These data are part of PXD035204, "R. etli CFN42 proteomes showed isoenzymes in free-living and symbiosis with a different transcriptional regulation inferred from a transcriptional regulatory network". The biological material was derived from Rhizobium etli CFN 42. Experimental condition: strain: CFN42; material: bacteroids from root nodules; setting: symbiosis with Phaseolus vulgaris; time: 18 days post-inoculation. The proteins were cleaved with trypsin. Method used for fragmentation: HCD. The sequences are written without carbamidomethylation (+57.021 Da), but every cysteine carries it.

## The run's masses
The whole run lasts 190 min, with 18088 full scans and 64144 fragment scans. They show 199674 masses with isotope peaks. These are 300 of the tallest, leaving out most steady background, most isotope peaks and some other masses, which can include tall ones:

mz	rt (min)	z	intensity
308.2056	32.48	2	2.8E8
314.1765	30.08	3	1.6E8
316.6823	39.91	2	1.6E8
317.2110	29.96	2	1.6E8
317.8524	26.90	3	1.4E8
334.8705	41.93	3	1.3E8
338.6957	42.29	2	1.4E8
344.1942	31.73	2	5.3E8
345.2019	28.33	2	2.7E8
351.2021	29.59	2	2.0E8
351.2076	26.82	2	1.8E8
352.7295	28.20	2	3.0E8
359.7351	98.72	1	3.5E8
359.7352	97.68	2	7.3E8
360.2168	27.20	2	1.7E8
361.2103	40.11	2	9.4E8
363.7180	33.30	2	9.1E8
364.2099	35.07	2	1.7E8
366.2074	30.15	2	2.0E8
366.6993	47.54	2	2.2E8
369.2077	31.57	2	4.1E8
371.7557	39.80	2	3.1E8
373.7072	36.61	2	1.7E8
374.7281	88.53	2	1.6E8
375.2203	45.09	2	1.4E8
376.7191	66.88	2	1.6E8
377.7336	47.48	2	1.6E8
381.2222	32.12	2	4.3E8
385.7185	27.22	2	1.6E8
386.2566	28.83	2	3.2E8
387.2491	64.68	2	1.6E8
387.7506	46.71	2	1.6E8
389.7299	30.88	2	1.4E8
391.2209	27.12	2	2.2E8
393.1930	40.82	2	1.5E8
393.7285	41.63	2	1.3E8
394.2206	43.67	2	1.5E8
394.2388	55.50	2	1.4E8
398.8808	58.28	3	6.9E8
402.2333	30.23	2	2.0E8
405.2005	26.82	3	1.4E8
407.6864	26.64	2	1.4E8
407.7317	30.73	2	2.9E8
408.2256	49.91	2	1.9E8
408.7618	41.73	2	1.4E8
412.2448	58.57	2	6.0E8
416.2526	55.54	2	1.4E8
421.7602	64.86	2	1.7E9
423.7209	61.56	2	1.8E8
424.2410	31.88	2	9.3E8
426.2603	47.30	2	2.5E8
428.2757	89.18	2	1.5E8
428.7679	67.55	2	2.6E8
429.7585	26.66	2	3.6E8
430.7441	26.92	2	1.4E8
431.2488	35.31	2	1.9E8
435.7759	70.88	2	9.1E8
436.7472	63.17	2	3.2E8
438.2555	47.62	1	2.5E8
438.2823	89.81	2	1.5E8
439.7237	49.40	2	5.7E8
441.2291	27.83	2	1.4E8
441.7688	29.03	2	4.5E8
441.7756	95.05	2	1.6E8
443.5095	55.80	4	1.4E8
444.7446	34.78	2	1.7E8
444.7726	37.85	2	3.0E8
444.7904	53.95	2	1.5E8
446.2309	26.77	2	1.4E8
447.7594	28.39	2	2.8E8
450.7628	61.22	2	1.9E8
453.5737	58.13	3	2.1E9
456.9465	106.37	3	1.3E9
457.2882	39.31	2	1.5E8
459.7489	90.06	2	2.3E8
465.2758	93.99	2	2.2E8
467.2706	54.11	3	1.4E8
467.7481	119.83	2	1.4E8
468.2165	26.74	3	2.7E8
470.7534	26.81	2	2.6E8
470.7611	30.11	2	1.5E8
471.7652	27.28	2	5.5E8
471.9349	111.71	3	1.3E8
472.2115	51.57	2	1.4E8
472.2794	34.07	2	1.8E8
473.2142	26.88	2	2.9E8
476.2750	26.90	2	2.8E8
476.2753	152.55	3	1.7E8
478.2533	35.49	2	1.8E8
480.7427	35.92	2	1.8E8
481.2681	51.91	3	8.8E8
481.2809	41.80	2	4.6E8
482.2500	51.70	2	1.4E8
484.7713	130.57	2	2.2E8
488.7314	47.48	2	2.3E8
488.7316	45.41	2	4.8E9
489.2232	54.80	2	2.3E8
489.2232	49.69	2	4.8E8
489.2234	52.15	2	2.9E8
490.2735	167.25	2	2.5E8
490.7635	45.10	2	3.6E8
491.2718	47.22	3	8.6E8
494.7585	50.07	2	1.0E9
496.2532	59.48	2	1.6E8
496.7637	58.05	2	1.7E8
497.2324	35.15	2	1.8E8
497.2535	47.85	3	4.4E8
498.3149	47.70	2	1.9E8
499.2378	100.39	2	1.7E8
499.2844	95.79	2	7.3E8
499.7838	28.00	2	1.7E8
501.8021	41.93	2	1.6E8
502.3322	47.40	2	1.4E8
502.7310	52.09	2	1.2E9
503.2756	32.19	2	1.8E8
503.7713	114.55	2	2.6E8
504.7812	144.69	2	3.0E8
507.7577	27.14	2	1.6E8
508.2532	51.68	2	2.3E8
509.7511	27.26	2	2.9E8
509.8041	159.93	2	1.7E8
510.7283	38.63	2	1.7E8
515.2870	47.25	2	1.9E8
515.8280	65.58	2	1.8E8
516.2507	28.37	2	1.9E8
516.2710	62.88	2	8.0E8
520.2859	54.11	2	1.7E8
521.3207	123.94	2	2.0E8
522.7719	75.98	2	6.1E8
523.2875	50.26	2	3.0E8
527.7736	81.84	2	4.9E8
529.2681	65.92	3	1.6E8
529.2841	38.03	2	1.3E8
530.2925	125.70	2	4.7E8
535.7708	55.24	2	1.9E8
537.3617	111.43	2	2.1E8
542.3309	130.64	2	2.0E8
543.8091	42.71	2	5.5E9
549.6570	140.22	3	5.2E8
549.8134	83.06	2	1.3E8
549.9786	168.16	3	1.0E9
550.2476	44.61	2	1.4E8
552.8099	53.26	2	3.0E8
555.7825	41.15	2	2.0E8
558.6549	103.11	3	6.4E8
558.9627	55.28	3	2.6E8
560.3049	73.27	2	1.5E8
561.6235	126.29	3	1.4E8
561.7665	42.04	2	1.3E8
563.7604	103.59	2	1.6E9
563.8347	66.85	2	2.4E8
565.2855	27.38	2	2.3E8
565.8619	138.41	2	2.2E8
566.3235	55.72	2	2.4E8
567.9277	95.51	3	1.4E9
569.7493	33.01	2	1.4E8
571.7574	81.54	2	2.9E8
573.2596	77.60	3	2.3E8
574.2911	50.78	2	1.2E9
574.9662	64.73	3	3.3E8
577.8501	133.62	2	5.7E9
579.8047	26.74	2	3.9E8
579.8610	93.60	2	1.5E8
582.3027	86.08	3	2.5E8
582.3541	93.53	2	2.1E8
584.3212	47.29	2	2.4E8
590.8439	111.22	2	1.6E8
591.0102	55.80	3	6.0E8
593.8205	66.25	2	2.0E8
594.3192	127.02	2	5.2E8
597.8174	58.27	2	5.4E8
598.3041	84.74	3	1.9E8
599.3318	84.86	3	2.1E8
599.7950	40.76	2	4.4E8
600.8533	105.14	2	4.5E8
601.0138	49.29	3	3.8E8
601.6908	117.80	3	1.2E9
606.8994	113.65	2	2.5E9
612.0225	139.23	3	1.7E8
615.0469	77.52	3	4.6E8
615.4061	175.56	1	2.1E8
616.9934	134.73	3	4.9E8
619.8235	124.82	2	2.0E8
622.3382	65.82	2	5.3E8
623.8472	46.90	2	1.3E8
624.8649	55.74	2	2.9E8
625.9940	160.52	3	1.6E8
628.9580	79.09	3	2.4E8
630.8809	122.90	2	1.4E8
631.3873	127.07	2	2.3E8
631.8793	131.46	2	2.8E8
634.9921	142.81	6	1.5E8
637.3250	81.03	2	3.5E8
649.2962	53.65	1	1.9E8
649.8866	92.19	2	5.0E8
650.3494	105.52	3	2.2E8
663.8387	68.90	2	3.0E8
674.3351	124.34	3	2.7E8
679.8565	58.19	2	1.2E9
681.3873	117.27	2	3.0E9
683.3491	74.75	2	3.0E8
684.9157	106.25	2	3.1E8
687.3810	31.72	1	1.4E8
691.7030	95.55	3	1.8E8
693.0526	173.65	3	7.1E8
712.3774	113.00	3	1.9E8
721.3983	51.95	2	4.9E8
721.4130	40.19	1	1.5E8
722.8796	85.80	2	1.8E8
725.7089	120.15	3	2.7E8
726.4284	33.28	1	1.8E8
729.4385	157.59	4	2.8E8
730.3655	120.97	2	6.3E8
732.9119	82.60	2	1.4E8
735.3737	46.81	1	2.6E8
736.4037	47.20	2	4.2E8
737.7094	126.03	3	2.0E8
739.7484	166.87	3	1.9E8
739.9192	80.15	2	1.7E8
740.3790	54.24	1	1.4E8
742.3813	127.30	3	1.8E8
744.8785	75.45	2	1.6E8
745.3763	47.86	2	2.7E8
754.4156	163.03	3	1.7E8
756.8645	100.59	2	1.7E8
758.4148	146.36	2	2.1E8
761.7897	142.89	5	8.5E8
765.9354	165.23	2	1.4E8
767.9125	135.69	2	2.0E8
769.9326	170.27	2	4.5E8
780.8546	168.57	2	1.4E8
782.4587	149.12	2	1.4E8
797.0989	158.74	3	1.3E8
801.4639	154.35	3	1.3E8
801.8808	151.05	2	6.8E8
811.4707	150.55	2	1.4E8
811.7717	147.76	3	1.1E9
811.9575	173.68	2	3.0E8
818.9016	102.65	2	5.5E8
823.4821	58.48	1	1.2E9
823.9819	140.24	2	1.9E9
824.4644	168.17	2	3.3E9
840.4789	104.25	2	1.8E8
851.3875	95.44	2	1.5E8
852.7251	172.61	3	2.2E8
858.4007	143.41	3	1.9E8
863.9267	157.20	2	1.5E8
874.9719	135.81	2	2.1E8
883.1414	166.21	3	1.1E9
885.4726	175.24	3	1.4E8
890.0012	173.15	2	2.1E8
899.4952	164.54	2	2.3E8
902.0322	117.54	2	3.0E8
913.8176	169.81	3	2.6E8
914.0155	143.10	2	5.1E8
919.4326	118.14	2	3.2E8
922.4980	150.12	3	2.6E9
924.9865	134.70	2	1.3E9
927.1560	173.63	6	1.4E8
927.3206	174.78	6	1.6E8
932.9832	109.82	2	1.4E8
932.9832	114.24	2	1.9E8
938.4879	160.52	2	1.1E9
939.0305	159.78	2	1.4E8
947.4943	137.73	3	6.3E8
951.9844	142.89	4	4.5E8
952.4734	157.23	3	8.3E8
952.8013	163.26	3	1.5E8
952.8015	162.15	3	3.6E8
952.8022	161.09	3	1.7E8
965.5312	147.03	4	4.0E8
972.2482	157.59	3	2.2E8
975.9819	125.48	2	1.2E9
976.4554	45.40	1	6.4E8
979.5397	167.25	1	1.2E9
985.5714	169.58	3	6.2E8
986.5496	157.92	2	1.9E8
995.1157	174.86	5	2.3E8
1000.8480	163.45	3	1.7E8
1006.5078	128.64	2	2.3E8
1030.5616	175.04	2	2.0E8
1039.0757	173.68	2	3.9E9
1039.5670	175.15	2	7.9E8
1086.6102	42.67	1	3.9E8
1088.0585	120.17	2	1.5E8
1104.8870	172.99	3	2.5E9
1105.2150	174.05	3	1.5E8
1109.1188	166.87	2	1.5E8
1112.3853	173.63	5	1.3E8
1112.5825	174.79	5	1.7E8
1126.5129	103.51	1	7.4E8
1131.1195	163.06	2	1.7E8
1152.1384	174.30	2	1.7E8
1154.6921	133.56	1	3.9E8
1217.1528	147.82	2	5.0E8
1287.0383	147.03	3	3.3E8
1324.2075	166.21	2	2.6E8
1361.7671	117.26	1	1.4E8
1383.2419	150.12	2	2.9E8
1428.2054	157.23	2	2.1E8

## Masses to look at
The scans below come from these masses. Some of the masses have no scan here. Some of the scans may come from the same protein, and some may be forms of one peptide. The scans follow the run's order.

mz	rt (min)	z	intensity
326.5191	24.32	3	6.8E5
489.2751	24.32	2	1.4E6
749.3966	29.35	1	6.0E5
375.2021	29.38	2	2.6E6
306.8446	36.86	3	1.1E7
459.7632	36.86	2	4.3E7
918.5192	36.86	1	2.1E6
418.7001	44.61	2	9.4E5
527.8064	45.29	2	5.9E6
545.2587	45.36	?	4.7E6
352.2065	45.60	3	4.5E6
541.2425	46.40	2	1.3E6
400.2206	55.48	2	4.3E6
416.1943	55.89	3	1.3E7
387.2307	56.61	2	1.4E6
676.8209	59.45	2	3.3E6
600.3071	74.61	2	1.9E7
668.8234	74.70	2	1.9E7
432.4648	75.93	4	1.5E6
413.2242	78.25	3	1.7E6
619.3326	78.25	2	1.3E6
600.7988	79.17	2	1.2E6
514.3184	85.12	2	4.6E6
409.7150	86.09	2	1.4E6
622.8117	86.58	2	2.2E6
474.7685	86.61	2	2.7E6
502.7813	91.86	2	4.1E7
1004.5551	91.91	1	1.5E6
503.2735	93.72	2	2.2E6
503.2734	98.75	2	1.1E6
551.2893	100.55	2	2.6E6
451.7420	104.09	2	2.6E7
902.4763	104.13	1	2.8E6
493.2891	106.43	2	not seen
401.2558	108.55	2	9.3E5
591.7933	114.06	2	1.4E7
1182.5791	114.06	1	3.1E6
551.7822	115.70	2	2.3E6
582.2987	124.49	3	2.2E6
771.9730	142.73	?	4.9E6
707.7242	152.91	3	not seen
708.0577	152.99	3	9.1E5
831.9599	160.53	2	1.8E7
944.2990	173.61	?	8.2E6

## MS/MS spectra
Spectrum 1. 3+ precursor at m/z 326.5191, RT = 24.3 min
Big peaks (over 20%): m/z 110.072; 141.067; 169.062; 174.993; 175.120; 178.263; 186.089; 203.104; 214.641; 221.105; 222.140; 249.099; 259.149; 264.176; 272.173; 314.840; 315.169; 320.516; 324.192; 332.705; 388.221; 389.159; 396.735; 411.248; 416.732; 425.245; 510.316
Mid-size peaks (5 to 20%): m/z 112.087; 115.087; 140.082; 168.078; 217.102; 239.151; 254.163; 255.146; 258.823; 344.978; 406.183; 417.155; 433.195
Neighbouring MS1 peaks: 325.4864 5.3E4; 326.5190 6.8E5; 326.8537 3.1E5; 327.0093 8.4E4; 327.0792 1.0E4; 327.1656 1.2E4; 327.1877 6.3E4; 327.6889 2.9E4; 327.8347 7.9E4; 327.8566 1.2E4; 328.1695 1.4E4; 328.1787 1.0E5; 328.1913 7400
Candidate: QGQHVRPR 0.99
Peak annotations:
  175.120 y1
  272.173 y2
  214.641 y3^2
  264.176 y4^2
  332.705 y5^2
  222.140 y5^3
  396.735 y6^2
  425.245 y7^2
  186.089 b2
  254.163 y2-H2O
  255.146 y2-NH3
  411.248 y3-NH3
  510.316 y4-NH3
  324.192 y5-NH3^2
  388.221 y6-NH3^2
  416.732 y7-NH3^2
  168.078 b2-H2O
  169.062 b2-NH3
  433.195 b4-H2O
  217.102 b4-H2O^2
  320.516 prec-H2O^3
  110.072 imm H
  112.087 imm R-NH3

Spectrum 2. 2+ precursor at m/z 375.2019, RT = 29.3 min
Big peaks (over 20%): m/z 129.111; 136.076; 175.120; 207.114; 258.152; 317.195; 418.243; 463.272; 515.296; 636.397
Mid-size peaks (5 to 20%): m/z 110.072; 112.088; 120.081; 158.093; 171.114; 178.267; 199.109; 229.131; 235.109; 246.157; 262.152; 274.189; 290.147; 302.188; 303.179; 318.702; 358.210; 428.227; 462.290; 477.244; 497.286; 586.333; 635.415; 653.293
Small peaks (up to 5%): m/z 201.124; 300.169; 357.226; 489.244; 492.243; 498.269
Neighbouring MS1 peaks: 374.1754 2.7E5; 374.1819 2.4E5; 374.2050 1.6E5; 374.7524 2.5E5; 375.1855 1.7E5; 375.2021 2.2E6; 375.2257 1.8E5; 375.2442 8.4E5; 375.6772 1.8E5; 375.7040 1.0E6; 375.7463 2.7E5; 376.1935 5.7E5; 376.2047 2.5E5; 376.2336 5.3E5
Candidate: YAPTAAR 0.99
Peak annotations:
  175.120 y1
  246.157 y2
  317.195 y3
  418.243 y4
  515.296 y5
  258.152 y5^2
  586.333 y6
  235.109 b2
  158.093 y1-NH3
  229.131 y2-NH3
  300.169 y3-NH3
  497.286 y5-H2O
  498.269 y5-NH3
  207.114 a2
  171.114 internal-PT-CO
  199.109 internal-PT
  112.088 imm R-NH3
  136.076 imm Y

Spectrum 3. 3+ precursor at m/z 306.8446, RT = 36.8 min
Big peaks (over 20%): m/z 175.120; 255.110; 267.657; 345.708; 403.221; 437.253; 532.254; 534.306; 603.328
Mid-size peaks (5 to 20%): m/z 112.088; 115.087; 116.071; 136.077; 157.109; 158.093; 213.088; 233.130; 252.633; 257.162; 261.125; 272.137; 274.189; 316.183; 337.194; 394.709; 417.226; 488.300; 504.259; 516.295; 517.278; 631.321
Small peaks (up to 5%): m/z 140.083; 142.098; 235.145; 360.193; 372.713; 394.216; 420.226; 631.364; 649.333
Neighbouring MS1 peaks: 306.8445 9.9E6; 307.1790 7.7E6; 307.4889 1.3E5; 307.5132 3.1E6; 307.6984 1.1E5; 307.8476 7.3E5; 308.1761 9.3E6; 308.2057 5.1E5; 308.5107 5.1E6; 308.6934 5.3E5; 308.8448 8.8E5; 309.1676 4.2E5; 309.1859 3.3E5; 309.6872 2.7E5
Candidate: LDRPYVR 0.99
Peak annotations:
  175.120 y1
  274.189 y2
  437.253 y3
  534.306 y4
  267.657 y4^2
  345.708 y5^2
  403.221 y6^2
  157.109 y1-H2O
  158.093 y1-NH3
  257.162 y2-NH3
  420.226 y3-NH3
  516.295 y4-H2O
  517.278 y4-NH3
  337.194 y5-NH3^2
  394.216 y6-H2O^2
  394.709 y6-NH3^2
  233.130 b4-NH3^2
  261.125 internal-PY
  272.137 internal-DR
  360.193 internal-PYV
  417.226 internal-RPY
  532.254 internal-DRPY
  112.088 imm R-NH3
  136.077 imm Y

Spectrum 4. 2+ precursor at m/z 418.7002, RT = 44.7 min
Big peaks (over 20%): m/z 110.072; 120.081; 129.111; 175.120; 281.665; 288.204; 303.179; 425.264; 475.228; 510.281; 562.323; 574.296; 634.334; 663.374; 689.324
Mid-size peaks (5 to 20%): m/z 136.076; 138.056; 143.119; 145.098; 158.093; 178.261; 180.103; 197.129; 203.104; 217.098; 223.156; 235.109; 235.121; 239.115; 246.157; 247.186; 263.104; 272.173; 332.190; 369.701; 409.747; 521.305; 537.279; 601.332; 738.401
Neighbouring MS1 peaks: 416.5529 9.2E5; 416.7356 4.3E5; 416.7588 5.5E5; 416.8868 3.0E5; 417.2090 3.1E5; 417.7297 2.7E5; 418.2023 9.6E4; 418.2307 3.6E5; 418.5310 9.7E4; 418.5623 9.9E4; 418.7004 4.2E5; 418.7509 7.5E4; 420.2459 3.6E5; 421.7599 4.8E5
Candidate: FDVGDQR 0.90
Peak annotations:
  175.120 y1
  303.179 y2
  475.228 y4
  574.296 y5
  689.324 y6
  263.104 b2
  158.093 y1-NH3
  235.109 a2
  120.081 imm F

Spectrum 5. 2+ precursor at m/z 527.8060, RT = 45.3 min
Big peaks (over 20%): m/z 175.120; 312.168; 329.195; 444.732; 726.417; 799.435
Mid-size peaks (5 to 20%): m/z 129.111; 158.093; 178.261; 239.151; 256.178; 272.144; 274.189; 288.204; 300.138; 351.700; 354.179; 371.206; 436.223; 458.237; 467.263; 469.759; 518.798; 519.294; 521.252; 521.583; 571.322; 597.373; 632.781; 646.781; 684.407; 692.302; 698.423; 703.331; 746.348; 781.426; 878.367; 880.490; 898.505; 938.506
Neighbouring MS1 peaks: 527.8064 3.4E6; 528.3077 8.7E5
Candidate: VRDIIEPGR 0.99
Peak annotations:
  175.120 y1
  329.195 y3
  458.237 y4
  571.322 y5
  684.407 y6
  799.435 y7
  256.178 b2
  371.206 b3
  597.373 b5
  726.417 b6
  880.490 b8
  158.093 y1-NH3
  312.168 y3-NH3
  781.426 y7-H2O
  938.506 y8-NH3
  469.759 y8-NH3^2
  239.151 b2-NH3
  354.179 b3-NH3
  467.263 b4-NH3
  698.423 a6
  518.798 prec-H2O^2
  519.294 prec-NH3^2

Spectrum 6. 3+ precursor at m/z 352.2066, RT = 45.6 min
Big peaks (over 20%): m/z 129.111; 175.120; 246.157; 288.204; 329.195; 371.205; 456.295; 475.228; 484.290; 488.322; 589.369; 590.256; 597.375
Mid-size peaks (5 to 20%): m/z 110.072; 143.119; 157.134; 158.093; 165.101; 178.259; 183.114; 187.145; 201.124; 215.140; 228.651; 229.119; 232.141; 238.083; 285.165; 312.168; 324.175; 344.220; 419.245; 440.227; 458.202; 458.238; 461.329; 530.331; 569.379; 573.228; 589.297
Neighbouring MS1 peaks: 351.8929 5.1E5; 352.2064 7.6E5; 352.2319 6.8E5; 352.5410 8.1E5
The same neutral mass as scan 5, at another charge and at about the same time. The peaks in common include that scan's b3, b5, y1, y3 and y4.
Candidate: VRDIIEPGR 0.99
Peak annotations:
  175.120 y1
  232.141 y2
  329.195 y3
  165.101 y3^2
  458.238 y4
  371.205 b3
  484.290 b4
  597.375 b5
  158.093 y1-NH3
  312.168 y3-NH3
  440.227 y4-H2O
  456.295 a4
  569.379 a5
  201.124 internal-DI-CO
  229.119 internal-DI

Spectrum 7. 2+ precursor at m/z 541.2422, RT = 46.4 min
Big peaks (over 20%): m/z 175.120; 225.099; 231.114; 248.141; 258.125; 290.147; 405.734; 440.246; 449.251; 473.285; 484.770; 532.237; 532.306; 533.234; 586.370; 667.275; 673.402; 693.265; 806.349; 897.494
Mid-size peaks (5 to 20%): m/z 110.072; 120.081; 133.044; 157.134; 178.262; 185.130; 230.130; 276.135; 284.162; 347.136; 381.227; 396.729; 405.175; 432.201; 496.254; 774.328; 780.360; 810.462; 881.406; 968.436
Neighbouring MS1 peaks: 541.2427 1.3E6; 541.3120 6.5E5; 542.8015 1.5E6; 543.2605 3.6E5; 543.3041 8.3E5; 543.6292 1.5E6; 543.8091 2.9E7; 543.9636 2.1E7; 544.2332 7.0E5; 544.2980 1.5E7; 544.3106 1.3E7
Candidate: QFICQDDR 0.99
Peak annotations:
  175.120 y1
  290.147 y2
  405.175 y3
  533.234 y4
  693.265 y5
  347.136 y5^2
  806.349 y6
  276.135 b2
  258.125 b2-H2O
  774.328 b6-H2O
  248.141 a2
  532.237 prec-H2O^2
  120.081 imm F
  133.044 imm C(cam)
Another precursor seems to contribute: LASHSLGAGLR, charge 2, m/z 541.31; its peaks: b2 185.130, y5 473.285, b5 496.254, y6 586.370, y7 673.402, y8 810.462, y9 897.494

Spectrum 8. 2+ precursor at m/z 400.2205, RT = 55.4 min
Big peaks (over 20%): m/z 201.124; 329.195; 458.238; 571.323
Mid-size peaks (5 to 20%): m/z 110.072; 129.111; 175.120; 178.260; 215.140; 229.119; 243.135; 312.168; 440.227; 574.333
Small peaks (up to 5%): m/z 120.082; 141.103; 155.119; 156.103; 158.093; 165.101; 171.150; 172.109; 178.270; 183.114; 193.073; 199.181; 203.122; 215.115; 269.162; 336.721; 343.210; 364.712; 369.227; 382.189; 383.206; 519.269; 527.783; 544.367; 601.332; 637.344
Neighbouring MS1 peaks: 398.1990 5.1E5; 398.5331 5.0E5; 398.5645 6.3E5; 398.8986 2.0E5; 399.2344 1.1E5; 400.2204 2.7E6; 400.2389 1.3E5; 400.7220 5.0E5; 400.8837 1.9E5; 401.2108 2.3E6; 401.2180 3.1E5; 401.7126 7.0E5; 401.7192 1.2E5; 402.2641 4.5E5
Compared with scan 5, this peptide measures about 255.17 Da lighter. Recurring here: that scan's y1, y3, y4 and y5.
Candidate: DIIEPGR 0.80
Peak annotations:
  175.120 y1
  329.195 y3
  458.238 y4
  571.323 y5
  229.119 b2
  158.093 y1-NH3
  215.115 y2-NH3
  312.168 y3-NH3
  440.227 y4-H2O
  201.124 a2
  215.140 internal-IE-CO
  243.135 internal-IE

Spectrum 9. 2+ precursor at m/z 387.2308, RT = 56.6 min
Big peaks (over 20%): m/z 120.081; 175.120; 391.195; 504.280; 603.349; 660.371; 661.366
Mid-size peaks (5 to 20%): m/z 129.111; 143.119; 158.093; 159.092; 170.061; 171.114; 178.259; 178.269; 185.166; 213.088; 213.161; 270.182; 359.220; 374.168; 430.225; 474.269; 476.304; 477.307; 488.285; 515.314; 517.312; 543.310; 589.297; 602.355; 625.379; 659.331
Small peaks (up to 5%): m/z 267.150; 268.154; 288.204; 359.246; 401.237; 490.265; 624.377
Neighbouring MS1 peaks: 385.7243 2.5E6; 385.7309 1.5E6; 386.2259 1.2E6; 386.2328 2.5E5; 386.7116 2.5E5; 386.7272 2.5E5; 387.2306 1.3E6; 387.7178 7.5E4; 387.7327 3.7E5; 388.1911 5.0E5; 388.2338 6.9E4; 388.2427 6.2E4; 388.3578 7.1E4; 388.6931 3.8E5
Candidate: LGVLSER 0.99
Peak annotations:
  175.120 y1
  391.195 y3
  504.280 y4
  603.349 y5
  660.371 y6
  171.114 b2
  270.182 b3
  158.093 y1-NH3
  374.168 y3-NH3
  143.119 a2
  185.166 internal-VL-CO
  213.161 internal-VL

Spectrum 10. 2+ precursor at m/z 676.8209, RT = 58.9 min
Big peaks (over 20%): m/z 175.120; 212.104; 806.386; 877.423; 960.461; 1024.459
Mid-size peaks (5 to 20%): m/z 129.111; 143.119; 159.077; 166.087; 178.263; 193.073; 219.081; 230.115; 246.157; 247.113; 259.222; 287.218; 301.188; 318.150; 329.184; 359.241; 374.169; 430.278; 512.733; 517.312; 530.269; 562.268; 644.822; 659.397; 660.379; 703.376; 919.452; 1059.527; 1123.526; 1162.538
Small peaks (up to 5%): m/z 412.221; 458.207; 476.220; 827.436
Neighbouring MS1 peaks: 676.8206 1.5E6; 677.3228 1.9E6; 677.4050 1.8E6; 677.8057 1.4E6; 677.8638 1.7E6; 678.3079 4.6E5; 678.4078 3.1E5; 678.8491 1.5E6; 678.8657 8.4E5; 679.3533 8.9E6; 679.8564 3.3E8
Candidate: ASAVM(ox)AECSALAR 0.99
Peak annotations:
  175.120 y1
  246.157 y2
  359.241 y3
  430.278 y4
  517.312 y5
  806.386 y7
  877.423 y8
  1024.459 y9
  512.733 y9^2
  1123.526 y10
  562.268 y10^2
  159.077 b2
  230.115 b3
  329.184 b4
  476.220 b5
  960.461 y9-CH4SO
  1059.527 y10-CH4SO
  530.269 y10-CH4SO^2
  212.104 b3-H2O
  412.221 b5-CH4SO
  458.207 b5-H2O
  301.188 a4
  644.822 prec-CH4SO^2
  219.081 internal-M(ox)A
  247.113 internal-VM(ox)
  318.150 internal-AVM(ox)

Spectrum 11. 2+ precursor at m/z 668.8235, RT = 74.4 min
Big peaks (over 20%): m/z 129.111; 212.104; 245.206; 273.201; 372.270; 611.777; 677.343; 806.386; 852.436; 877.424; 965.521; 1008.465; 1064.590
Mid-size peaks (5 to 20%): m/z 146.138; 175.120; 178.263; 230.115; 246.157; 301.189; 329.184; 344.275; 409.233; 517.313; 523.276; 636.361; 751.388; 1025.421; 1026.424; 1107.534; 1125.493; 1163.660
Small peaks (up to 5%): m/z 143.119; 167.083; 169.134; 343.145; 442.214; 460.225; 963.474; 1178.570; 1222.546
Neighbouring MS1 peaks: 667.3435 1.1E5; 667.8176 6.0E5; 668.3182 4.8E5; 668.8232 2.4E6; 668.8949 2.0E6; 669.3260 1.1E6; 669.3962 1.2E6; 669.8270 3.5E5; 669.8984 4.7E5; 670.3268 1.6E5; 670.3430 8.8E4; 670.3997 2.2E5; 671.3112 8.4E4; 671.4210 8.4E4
Relative to scan 10, this peptide measures about 15.99 Da lighter. Recurring here: scan 10's b3, b4, y1, y2, y5, y7 and y8. Moved by the same mass: scan 10's b5 to 460.225, y9 to 1008.465, y10 to 1107.534.
Candidate: ASAVMAECSALAR 0.99
Peak annotations:
  175.120 y1
  246.157 y2
  517.313 y5
  677.343 y6
  806.386 y7
  877.424 y8
  1008.465 y9
  1107.534 y10
  1178.570 y11
  230.115 b3
  329.184 b4
  460.225 b5
  212.104 b3-H2O
  442.214 b5-H2O
  301.189 a4

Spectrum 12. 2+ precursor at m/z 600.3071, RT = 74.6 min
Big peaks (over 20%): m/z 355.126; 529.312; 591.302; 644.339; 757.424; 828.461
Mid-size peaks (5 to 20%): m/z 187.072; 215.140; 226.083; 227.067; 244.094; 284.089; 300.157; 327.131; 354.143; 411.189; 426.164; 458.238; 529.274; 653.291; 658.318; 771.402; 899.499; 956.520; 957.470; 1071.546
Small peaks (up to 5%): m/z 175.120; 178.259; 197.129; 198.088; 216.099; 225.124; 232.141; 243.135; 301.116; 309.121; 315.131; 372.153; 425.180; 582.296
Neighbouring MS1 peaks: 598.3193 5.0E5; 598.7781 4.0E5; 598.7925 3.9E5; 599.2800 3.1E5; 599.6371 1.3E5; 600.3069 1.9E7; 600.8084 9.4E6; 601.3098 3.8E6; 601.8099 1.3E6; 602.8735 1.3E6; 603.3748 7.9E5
Candidate: QDGAALDPSLGR 0.99
Peak annotations:
  175.120 y1
  232.141 y2
  529.312 y5
  644.339 y6
  757.424 y7
  828.461 y8
  899.499 y9
  956.520 y10
  1071.546 y11
  244.094 b2
  301.116 b3
  372.153 b4
  226.083 b2-H2O
  227.067 b2-NH3
  284.089 b3-NH3
  354.143 b4-H2O
  355.126 b4-NH3
  425.180 b5-H2O
  426.164 b5-NH3
  653.291 b7-H2O
  216.099 a2
  591.302 prec-H2O^2
  300.157 internal-ALD
  315.131 internal-DGAA

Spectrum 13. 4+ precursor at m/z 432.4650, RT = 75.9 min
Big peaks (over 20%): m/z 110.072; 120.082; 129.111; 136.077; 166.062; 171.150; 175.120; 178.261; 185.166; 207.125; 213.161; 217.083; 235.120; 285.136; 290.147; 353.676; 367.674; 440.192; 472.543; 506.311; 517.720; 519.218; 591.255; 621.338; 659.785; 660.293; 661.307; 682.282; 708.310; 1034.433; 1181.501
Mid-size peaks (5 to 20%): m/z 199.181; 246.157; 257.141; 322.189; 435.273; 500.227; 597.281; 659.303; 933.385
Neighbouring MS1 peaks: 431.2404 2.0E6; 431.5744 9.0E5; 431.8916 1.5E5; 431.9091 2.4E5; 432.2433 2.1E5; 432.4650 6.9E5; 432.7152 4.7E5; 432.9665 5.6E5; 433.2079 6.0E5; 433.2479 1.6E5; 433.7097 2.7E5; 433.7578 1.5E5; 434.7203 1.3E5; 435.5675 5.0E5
Candidate: IVVPHFTGGHYGGDDR 0.99
Peak annotations:
  175.120 y1
  290.147 y2
  519.218 y5
  682.282 y6
  933.385 y9
  1034.433 y10
  517.720 y10^2
  1181.501 y11
  591.255 y11^2
  659.785 y12^2
  440.192 y12^3
  708.310 y13^2
  472.543 y13^3
  213.161 b2
  185.166 a2
  207.125 internal-PH-CO
  235.120 internal-PH
  257.141 internal-HF-CO
  285.136 internal-HF
  597.281 internal-PHFTGG
  110.072 imm H
  120.082 imm F
  136.077 imm Y

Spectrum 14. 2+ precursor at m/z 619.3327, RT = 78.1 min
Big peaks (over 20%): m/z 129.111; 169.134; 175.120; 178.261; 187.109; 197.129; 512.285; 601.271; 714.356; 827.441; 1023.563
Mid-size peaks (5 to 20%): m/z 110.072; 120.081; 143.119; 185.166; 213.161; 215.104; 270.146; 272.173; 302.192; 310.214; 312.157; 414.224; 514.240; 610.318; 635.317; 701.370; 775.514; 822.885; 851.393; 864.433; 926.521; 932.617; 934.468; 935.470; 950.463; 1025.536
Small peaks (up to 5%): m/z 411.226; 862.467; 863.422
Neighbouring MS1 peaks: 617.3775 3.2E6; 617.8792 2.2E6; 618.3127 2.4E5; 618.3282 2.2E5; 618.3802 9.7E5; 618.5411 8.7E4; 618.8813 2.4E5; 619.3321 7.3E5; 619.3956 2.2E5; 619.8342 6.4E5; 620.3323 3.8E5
Candidate: DVPVILSSHDR 0.99
Peak annotations:
  175.120 y1
  514.240 y4
  601.271 y5
  714.356 y6
  827.441 y7
  414.224 y7^2
  1023.563 y9
  512.285 y9^2
  215.104 b2
  312.157 b3
  411.226 b4
  187.109 a2
  169.134 internal-VP-CO
  185.166 internal-VI-CO
  197.129 internal-VP
  213.161 internal-VI
  310.214 internal-PVI
  110.072 imm H

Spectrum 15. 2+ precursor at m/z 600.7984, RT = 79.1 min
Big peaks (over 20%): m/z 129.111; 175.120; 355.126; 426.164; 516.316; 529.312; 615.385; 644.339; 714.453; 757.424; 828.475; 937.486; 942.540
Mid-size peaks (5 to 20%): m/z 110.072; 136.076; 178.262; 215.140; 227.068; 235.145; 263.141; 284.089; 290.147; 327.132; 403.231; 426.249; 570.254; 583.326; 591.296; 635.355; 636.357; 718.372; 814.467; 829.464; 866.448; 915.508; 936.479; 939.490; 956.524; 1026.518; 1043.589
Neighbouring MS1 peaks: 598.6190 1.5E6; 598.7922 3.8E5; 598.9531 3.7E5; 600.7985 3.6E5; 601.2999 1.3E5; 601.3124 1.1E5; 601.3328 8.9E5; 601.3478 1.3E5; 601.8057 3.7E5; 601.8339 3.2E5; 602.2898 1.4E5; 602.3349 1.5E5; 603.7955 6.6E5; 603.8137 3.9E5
Compared with scan 12, the neutral mass is about 0.98 Da heavier. Shared peaks include scan 12's y1, y5, y6, y7 and y10.
Candidate: Q(deam)DGAALDPSLGR 0.90
Peak annotations:
  175.120 y1
  529.312 y5
  644.339 y6
  757.424 y7
  956.524 y10
  939.490 y10-NH3
  227.068 b2-H2O
  284.089 b3-H2O
  355.126 b4-H2O
  426.164 b5-H2O

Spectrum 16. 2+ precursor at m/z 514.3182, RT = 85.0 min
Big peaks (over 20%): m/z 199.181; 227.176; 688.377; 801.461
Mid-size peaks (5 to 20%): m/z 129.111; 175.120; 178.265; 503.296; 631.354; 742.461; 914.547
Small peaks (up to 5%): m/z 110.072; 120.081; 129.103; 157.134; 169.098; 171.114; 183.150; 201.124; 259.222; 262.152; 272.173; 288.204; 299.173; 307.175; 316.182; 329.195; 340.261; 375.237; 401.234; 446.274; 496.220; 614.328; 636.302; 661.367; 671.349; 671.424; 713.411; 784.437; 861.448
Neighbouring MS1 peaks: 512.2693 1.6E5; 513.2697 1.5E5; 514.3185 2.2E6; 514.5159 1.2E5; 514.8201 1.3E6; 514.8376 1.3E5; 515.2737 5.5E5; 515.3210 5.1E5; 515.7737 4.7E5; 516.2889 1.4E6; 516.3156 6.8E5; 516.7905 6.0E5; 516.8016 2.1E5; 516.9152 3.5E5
Candidate: IIIGQGALSR 0.99
Peak annotations:
  175.120 y1
  262.152 y2
  375.237 y3
  446.274 y4
  503.296 y5
  631.354 y6
  316.182 y6^2
  688.377 y7
  801.461 y8
  401.234 y8^2
  914.547 y9
  227.176 b2
  340.261 b3
  614.328 y6-NH3
  307.175 y6-H2O^2
  671.349 y7-NH3
  784.437 y8-NH3
  199.181 a2
  171.114 internal-IG
  201.124 internal-LS
  299.173 internal-IGQ

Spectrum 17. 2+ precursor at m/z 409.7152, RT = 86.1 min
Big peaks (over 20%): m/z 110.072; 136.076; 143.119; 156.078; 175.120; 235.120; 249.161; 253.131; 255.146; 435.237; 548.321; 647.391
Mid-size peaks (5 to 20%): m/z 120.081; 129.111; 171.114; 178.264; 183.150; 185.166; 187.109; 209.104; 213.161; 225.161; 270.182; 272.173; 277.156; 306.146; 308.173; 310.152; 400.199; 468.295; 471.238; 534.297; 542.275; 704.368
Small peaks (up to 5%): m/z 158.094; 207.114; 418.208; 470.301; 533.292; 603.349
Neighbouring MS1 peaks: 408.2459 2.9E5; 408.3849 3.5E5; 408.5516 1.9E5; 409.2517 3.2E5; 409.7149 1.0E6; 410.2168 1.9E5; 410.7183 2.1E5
Candidate: LYAAFPH 0.98
Peak annotations:
  156.078 y1
  253.131 y2
  400.199 y3
  471.238 y4
  542.275 y5
  277.156 b2
  235.120 y2-H2O
  249.161 a2
  306.146 internal-YAA
  110.072 imm H
  120.081 imm F
  136.076 imm Y

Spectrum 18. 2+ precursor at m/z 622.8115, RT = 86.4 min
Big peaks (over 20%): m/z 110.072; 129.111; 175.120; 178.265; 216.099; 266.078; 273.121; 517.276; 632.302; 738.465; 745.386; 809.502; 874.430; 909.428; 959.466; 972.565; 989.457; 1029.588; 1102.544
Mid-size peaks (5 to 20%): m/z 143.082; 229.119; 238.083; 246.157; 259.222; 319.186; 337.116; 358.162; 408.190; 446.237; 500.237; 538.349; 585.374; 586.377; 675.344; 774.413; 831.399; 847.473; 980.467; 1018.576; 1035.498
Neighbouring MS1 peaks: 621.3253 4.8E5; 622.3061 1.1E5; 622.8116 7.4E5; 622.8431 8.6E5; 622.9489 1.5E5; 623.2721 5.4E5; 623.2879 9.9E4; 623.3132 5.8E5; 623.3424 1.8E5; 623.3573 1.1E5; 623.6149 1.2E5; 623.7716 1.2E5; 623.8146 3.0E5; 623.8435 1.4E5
Candidate: AALDEIDAAEAR 0.99
Peak annotations:
  175.120 y1
  246.157 y2
  446.237 y4
  517.276 y5
  632.302 y6
  745.386 y7
  874.430 y8
  989.457 y9
  1102.544 y10
  143.082 b2
  500.237 b5
  358.162 internal-LDE
Another precursor seems to contribute: SQGYASILLHR, charge 2, m/z 622.84; its peaks: b2 216.099, b3 273.121, y4 538.349, y6 738.465, y7 809.502, y8 972.565, y9 1029.588

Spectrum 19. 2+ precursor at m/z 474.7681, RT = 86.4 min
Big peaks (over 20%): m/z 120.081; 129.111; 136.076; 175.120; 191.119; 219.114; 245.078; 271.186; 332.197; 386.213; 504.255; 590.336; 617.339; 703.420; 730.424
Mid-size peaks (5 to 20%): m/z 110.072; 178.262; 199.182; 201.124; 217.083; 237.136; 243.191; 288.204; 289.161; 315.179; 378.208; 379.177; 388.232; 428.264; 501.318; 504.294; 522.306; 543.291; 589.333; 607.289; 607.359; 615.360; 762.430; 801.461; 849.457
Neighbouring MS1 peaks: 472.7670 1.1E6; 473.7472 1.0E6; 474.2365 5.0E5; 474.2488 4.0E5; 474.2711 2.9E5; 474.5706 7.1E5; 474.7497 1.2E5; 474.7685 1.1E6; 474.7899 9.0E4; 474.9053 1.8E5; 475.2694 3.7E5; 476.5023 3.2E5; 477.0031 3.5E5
Candidate: FALIGTGNR 0.99
Peak annotations:
  175.120 y1
  289.161 y2
  504.255 y5
  617.339 y6
  730.424 y7
  801.461 y8
  219.114 b2
  332.197 b3
  191.119 a2
  120.081 imm F

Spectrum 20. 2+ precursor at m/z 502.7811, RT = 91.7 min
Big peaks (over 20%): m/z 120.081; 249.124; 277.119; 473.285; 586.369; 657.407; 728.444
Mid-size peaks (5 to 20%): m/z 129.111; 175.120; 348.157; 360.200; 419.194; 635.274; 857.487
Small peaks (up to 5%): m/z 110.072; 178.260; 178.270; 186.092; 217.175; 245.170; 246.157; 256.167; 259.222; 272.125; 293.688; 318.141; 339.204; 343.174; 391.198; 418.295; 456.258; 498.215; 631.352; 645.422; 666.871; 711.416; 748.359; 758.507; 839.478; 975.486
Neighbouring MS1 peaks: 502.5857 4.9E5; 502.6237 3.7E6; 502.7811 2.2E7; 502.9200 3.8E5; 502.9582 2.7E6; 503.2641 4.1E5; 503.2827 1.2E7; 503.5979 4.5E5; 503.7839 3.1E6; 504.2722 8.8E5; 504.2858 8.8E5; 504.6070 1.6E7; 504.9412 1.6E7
Candidate: FEAAILNAR 0.99
Peak annotations:
  175.120 y1
  246.157 y2
  360.200 y3
  473.285 y4
  586.369 y5
  293.688 y5^2
  657.407 y6
  728.444 y7
  857.487 y8
  277.119 b2
  348.157 b3
  419.194 b4
  343.174 y3-NH3
  456.258 y4-NH3
  711.416 y7-NH3
  839.478 y8-H2O
  249.124 a2
  391.198 a4
  256.167 internal-AAI
  272.125 internal-EAA
  120.081 imm F

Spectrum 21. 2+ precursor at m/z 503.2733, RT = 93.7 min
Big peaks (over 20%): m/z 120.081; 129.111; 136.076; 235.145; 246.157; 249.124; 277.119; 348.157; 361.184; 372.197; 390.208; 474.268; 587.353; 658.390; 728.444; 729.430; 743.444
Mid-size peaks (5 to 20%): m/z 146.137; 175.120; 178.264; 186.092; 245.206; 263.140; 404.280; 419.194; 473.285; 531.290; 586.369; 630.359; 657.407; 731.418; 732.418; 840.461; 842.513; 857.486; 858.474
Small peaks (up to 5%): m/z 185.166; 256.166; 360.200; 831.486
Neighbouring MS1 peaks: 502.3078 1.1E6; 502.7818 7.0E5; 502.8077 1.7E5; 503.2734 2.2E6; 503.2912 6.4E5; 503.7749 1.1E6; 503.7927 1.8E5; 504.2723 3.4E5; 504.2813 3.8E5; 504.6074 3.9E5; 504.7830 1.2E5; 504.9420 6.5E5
Compared with scan 20, this peptide measures about 0.98 Da heavier. Recurring here: scan 20's b2, b3, b4, y1 and y2. Moved by the same mass: that scan's y3 to 361.184, y4 to 474.268, y5 to 587.353, y6 to 658.390, y7 to 729.430.
Candidate: FEAAILN(deam)AR 0.98
Peak annotations:
  175.120 y1
  246.157 y2
  361.184 y3
  474.268 y4
  587.353 y5
  658.390 y6
  729.430 y7
  858.474 y8
  277.119 b2
  348.157 b3
  419.194 b4
  840.461 y8-H2O
  249.124 a2
  256.166 internal-AAI
  120.081 imm F

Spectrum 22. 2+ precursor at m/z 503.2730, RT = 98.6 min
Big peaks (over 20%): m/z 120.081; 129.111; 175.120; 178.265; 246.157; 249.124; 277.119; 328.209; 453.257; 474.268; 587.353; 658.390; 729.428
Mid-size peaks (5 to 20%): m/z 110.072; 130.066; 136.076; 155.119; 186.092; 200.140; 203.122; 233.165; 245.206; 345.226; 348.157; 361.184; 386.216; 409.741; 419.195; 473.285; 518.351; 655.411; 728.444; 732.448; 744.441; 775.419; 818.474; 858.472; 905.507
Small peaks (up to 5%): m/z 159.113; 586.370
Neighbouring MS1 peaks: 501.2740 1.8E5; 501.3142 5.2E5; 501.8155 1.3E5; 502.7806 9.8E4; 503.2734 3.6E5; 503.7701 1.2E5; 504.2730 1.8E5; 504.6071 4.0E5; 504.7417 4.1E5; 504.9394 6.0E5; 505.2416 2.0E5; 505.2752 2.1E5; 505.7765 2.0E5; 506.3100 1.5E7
Same precursor as scan 21, but 5 min later. Recurring here: scan 21's y1, y2, y3, y4, y5, y6, y7 and y8.
Candidate: FEAAILN(deam)AR 0.99
Peak annotations:
  175.120 y1
  246.157 y2
  361.184 y3
  474.268 y4
  587.353 y5
  658.390 y6
  729.428 y7
  858.472 y8
  277.119 b2
  348.157 b3
  419.195 b4
  249.124 a2
  120.081 imm F

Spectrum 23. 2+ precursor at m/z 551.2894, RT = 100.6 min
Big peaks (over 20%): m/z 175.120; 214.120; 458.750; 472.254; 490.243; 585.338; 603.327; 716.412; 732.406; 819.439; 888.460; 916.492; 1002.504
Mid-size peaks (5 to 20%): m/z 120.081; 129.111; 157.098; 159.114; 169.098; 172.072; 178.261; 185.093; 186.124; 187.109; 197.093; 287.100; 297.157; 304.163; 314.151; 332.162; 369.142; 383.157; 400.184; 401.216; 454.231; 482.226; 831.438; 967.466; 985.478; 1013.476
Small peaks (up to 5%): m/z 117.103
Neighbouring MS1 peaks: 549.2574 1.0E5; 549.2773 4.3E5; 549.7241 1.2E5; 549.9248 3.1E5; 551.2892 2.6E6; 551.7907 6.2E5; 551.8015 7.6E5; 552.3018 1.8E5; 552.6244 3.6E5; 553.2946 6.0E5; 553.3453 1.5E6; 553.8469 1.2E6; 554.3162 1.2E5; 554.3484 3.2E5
Candidate: VNGDLIWER 0.99
Peak annotations:
  175.120 y1
  304.163 y2
  490.243 y3
  603.327 y4
  716.412 y5
  831.438 y6
  888.460 y7
  1002.504 y8
  214.120 b2
  985.478 y8-NH3
  197.093 b2-NH3
  369.142 b4-NH3
  482.226 b5-NH3
  186.124 a2
  172.072 internal-NG
  287.100 internal-NGD
  400.184 internal-NGDL

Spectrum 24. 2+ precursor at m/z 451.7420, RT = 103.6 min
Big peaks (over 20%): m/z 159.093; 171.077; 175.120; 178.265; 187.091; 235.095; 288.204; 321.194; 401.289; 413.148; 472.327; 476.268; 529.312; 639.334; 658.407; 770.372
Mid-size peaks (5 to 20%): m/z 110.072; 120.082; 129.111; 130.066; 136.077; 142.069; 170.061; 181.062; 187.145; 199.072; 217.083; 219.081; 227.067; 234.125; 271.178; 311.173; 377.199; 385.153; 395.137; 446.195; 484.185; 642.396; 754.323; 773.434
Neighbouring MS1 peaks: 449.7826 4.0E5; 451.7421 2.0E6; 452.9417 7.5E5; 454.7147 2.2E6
Candidate: EDWAIIR 0.99
Peak annotations:
  175.120 y1
  288.204 y2
  401.289 y3
  472.327 y4
  658.407 y5
  773.434 y6
  271.178 y2-NH3
  321.194 y5-NH3^2
  227.067 b2-H2O
  413.148 b3-H2O
  484.185 b4-H2O
  217.083 a2
  159.093 imm W

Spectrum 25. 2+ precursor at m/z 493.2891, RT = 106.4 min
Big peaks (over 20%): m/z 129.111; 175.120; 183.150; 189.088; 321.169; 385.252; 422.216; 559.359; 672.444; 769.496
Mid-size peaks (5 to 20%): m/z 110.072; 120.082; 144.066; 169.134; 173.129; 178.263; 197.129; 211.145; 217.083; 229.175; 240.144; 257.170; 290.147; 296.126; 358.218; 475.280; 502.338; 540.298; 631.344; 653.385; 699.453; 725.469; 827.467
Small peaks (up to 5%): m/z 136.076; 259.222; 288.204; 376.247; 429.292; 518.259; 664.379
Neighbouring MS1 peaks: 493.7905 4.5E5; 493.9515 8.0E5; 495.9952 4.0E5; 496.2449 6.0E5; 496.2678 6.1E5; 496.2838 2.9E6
Candidate: DTPIGTIIR 0.99
Peak annotations:
  175.120 y1
  288.204 y2
  502.338 y4
  559.359 y5
  672.444 y6
  769.496 y7
  385.252 y7^2
  217.083 b2
  376.247 y7-H2O^2
  296.126 b3-H2O
  189.088 a2
  183.150 internal-PI-CO
  211.145 internal-PI

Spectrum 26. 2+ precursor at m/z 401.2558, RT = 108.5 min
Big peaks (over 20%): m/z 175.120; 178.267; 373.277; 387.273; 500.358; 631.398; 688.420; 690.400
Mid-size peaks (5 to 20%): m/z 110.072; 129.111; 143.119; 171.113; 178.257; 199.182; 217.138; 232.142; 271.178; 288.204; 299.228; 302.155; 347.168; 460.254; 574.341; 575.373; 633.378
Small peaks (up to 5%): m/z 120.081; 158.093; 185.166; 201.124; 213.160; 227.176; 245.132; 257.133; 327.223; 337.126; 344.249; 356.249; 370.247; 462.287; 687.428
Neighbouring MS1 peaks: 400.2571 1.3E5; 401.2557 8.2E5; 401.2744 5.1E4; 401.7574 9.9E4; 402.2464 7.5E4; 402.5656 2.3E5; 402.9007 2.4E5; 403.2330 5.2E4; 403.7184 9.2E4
Candidate: LGMLVLR 0.99
Peak annotations:
  175.120 y1
  288.204 y2
  387.273 y3
  500.358 y4
  631.398 y5
  688.420 y6
  171.113 b2
  302.155 b3
  158.093 y1-NH3
  271.178 y2-NH3
  370.247 y3-NH3
  143.119 a2
  185.166 internal-LV-CO
  213.160 internal-LV
  217.138 internal-ML-CO
  245.132 internal-ML

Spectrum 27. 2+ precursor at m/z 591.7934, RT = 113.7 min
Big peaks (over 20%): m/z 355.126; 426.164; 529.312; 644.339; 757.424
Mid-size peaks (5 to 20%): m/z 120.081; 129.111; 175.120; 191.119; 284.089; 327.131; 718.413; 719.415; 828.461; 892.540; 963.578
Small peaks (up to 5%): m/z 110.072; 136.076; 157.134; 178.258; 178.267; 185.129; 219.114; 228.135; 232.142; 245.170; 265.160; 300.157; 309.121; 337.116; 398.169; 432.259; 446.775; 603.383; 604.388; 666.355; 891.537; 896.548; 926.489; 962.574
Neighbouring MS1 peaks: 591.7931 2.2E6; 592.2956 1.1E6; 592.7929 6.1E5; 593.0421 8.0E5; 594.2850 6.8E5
Compared with scan 12, the neutral mass is about 17.03 Da lighter. Shared peaks include that scan's y1, y2, y5, y6, y7 and y8. Moved by the same mass: that scan's b3 to 284.089, b4 to 355.126.
Candidate: (pyro)-QDGAALDPSLGR 0.99
Peak annotations:
  175.120 y1
  232.142 y2
  432.259 y4
  529.312 y5
  644.339 y6
  757.424 y7
  828.461 y8
  284.089 b3
  355.126 b4
  426.164 b5
  337.116 b4-H2O
  327.131 a4
  398.169 a5
  157.134 internal-AL-CO
  185.129 internal-AL
  300.157 internal-ALD

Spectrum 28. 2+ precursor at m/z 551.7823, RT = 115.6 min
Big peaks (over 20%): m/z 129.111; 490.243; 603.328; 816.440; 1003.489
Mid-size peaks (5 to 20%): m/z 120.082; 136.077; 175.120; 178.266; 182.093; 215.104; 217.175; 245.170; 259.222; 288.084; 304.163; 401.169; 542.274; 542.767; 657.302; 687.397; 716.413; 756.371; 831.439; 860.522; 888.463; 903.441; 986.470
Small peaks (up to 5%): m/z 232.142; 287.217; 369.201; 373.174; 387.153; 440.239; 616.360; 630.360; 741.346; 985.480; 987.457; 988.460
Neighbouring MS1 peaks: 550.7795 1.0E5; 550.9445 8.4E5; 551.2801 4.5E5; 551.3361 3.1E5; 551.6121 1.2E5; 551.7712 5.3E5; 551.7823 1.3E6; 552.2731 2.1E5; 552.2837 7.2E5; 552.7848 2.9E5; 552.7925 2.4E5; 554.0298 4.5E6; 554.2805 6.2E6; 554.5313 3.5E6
Compared with scan 23, this peptide measures about 0.99 Da heavier. Shared peaks include scan 23's y1, y2, y3, y4, y5, y6 and y7. Shifted by that mass: scan 23's b2 to 215.104, y8 to 1003.489.
Candidate: VN(deam)GDLIWER 0.99
Peak annotations:
  175.120 y1
  304.163 y2
  490.243 y3
  603.328 y4
  716.413 y5
  831.439 y6
  888.463 y7
  1003.489 y8
  215.104 b2
  387.153 b4
  985.480 y8-H2O
  986.470 y8-NH3
  288.084 internal-N(deam)GD
  401.169 internal-N(deam)GDL

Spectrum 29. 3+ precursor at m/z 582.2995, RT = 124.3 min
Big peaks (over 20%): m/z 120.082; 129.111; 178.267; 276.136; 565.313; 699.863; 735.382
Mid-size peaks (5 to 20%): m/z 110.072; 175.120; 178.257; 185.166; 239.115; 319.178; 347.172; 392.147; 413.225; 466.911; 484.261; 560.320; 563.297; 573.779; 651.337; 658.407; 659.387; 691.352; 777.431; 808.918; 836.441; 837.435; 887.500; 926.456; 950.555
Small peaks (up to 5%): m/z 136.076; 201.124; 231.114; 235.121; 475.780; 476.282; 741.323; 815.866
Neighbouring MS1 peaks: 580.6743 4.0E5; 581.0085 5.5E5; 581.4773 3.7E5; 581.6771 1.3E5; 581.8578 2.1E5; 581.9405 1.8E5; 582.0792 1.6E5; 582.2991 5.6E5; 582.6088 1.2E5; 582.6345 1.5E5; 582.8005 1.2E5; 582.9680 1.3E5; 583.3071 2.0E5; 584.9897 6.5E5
Candidate: AGFAPGDAREDWAIIR 0.99
Peak annotations:
  175.120 y1
  658.407 y5
  565.313 y9^2
  651.337 y11^2
  699.863 y12^2
  735.382 y13^2
  808.918 y14^2
  837.435 y15^2
  276.136 b3
  347.172 b4
  691.352 y12-NH3^2
  319.178 a4
  120.082 imm F

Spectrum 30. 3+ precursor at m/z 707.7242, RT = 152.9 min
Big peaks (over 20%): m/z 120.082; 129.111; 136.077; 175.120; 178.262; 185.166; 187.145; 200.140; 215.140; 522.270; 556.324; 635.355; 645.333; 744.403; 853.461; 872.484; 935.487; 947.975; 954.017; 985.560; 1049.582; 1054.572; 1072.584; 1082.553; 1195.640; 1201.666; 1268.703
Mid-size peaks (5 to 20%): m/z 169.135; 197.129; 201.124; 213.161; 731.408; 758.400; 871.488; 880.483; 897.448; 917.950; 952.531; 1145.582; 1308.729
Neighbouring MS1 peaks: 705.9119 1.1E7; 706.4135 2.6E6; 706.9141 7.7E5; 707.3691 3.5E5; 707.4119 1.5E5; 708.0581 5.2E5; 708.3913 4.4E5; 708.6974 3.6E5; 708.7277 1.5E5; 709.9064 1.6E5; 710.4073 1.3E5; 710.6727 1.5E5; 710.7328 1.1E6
Candidate: TLFLRPEQSPVFALPYSR 0.99
Peak annotations:
  175.120 y1
  522.270 y4
  635.355 y5
  853.461 y7
  952.531 y8
  1049.582 y9
  880.483 y15^2
  954.017 y16^2
  215.140 b2
  985.560 b8
  1072.584 b9
  1268.703 b11
  197.129 b2-H2O
  1054.572 b9-H2O
  187.145 a2
  120.082 imm F
  136.077 imm Y

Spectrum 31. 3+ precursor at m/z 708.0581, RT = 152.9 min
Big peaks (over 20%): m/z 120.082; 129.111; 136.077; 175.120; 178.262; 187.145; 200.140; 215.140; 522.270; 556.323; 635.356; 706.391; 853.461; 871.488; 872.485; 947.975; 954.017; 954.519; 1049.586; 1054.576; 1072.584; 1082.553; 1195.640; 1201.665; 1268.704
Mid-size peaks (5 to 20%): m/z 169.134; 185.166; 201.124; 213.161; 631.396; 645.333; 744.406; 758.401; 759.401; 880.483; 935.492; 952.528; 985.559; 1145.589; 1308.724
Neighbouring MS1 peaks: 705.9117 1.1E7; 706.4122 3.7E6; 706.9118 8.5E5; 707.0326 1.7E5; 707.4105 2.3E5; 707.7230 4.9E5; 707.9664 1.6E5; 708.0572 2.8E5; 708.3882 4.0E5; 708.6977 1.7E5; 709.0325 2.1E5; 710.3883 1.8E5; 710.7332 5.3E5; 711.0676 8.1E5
Candidate: TLFLRPEQSPVFALPYSR via the M+1 peak 0.99
Peak annotations:
  175.120 y1
  522.270 y4
  635.356 y5
  706.391 y6
  853.461 y7
  952.528 y8
  1049.586 y9
  880.483 y15^2
  954.017 y16^2
  215.140 b2
  631.396 b5
  985.559 b8
  1072.584 b9
  1268.704 b11
  1054.576 b9-H2O
  187.145 a2
  120.082 imm F
  136.077 imm Y
  954.519 y16^2 M+1

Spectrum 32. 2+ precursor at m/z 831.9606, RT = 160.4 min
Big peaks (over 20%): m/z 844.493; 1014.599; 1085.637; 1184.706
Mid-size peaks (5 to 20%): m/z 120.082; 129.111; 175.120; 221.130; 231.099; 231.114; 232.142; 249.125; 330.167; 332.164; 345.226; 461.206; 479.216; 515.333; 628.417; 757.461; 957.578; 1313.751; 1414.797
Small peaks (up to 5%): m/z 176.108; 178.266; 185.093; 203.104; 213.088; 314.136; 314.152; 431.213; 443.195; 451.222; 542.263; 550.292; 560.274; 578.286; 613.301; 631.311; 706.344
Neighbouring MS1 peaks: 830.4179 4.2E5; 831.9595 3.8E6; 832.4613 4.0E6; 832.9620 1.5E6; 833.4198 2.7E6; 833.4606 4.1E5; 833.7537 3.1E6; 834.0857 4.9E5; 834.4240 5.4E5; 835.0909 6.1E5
Candidate: FTTEVAGISELGLIGR 0.99
Peak annotations:
  175.120 y1
  232.142 y2
  345.226 y3
  515.333 y5
  628.417 y6
  757.461 y7
  844.493 y8
  957.578 y9
  1014.599 y10
  1085.637 y11
  1184.706 y12
  1313.751 y13
  1414.797 y14
  249.125 b2
  479.216 b4
  578.286 b5
  706.344 b7
  231.114 b2-H2O
  332.164 b3-H2O
  461.206 b4-H2O
  560.274 b5-H2O
  631.311 b6-H2O
  221.130 a2
  451.222 a4
  550.292 a5
  185.093 internal-TT-H2O
  203.104 internal-TT
  213.088 internal-TE-H2O
  231.099 internal-TE
  330.167 internal-TEV
  431.213 internal-TTEV
  120.082 imm F

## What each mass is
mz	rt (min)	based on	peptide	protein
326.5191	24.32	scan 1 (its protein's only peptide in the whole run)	QGQHVRPR	moeA (rests on one peptide)
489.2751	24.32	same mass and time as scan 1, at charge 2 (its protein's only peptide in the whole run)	QGQHVRPR	moeA (rests on one peptide)
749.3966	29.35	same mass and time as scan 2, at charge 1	YAPTAAR	Oxidoreducatse protein (Q2KE33)
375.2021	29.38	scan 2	YAPTAAR	Oxidoreducatse protein (Q2KE33)
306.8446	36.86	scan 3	LDRPYVR	nuoG1
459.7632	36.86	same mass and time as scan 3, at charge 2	LDRPYVR	nuoG1
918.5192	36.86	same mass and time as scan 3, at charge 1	LDRPYVR	nuoG1
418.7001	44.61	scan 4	FDVGDQR	Probable ABC transporter, ATP-binding protein (Q2KB02)
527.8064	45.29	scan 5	VRDIIEPGR	Hypothetical conserved protein (Q2KDL9)
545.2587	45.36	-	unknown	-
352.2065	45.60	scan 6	VRDIIEPGR	Hypothetical conserved protein (Q2KDL9)
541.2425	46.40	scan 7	QFICQDDR	Probable ABC transporter, ATP-binding protein (Q2KB02)
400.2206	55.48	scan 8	DIIEPGR (uncertain)	Hypothetical conserved protein (Q2KDL9), if the peptide is right
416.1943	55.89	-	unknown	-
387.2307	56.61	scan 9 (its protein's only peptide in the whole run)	LGVLSER	proC (rests on one peptide)
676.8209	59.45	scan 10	ASAVM(ox)AECSALAR	nuoG1
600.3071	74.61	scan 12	QDGAALDPSLGR	nuoG1
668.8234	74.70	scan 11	ASAVMAECSALAR	nuoG1
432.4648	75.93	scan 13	IVVPHFTGGHYGGDDR	Oxidoreducatse protein (Q2KE33)
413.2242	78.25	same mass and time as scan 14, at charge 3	DVPVILSSHDR	Probable ABC transporter, ATP-binding protein (Q2KB02)
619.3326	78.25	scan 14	DVPVILSSHDR	Probable ABC transporter, ATP-binding protein (Q2KB02)
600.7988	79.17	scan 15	Q(deam)DGAALDPSLGR	nuoG1
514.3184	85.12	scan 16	IIIGQGALSR	nuoG1
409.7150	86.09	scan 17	LYAAFPH	nuoG1
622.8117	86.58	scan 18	AALDEIDAAEAR	Probable ABC transporter, ATP-binding protein (Q2KB02)
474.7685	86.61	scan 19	FALIGTGNR	Oxidoreducatse protein (Q2KE33)
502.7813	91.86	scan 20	FEAAILNAR	nuoG1
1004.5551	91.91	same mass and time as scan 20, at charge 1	FEAAILNAR	nuoG1
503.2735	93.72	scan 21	FEAAILN(deam)AR	nuoG1
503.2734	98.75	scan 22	FEAAILN(deam)AR	nuoG1
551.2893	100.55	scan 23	VNGDLIWER	Hypothetical conserved protein (Q2KDL9)
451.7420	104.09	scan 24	EDWAIIR	nuoG1
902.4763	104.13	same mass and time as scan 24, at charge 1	EDWAIIR	nuoG1
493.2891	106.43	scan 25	DTPIGTIIR	Probable ABC transporter, ATP-binding protein (Q2KB02)
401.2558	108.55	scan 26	LGMLVLR	Probable ABC transporter, ATP-binding protein (Q2KB02)
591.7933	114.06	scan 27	(pyro)-QDGAALDPSLGR	nuoG1
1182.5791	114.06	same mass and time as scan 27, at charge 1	(pyro)-QDGAALDPSLGR	nuoG1
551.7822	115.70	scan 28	VN(deam)GDLIWER	Hypothetical conserved protein (Q2KDL9)
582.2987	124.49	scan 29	AGFAPGDAREDWAIIR	nuoG1
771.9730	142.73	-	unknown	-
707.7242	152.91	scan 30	TLFLRPEQSPVFALPYSR	Probable ABC transporter, ATP-binding protein (Q2KB02)
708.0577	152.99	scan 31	TLFLRPEQSPVFALPYSR via the M+1 peak	Probable ABC transporter, ATP-binding protein (Q2KB02)
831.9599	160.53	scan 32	FTTEVAGISELGLIGR	nuoG1
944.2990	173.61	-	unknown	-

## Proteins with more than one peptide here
- Scans 2, 13 and 19: 3 peptides of Oxidoreducatse protein (RHE_CH00077, Q2KE33). These scans cover residues 6-14, 131-137 and 345-360 of its 425 residues.
- Scans 3, 10, 11, 12, 15, 16, 17, 20, 21, 22, 24, 27, 29 and 32: 9 peptides of NADH-quinone oxidoreductase (nuoG1, Q2K9S6). These scans cover residues 164-179, 281-287, 348-359, 386-394, 451-460, 584-599, 621-627 and 673-685 of its 693 residues.
- Scans 4, 7, 14, 18, 25, 26, 30 and 31: 7 peptides of Probable ABC transporter, ATP-binding protein (RHE_CH01179, Q2KB02). These scans cover residues 172-182, 192-209, 212-223, 318-325, 379-387, 389-395 and 425-431 of its 506 residues.
- Scans 5, 6, 23 and 28: 2 peptides of Hypothetical conserved protein (RHE_CH00244, Q2KDL9). These scans cover residues 53-61 and 77-85 of its 97 residues. Scan 8 may belong here too.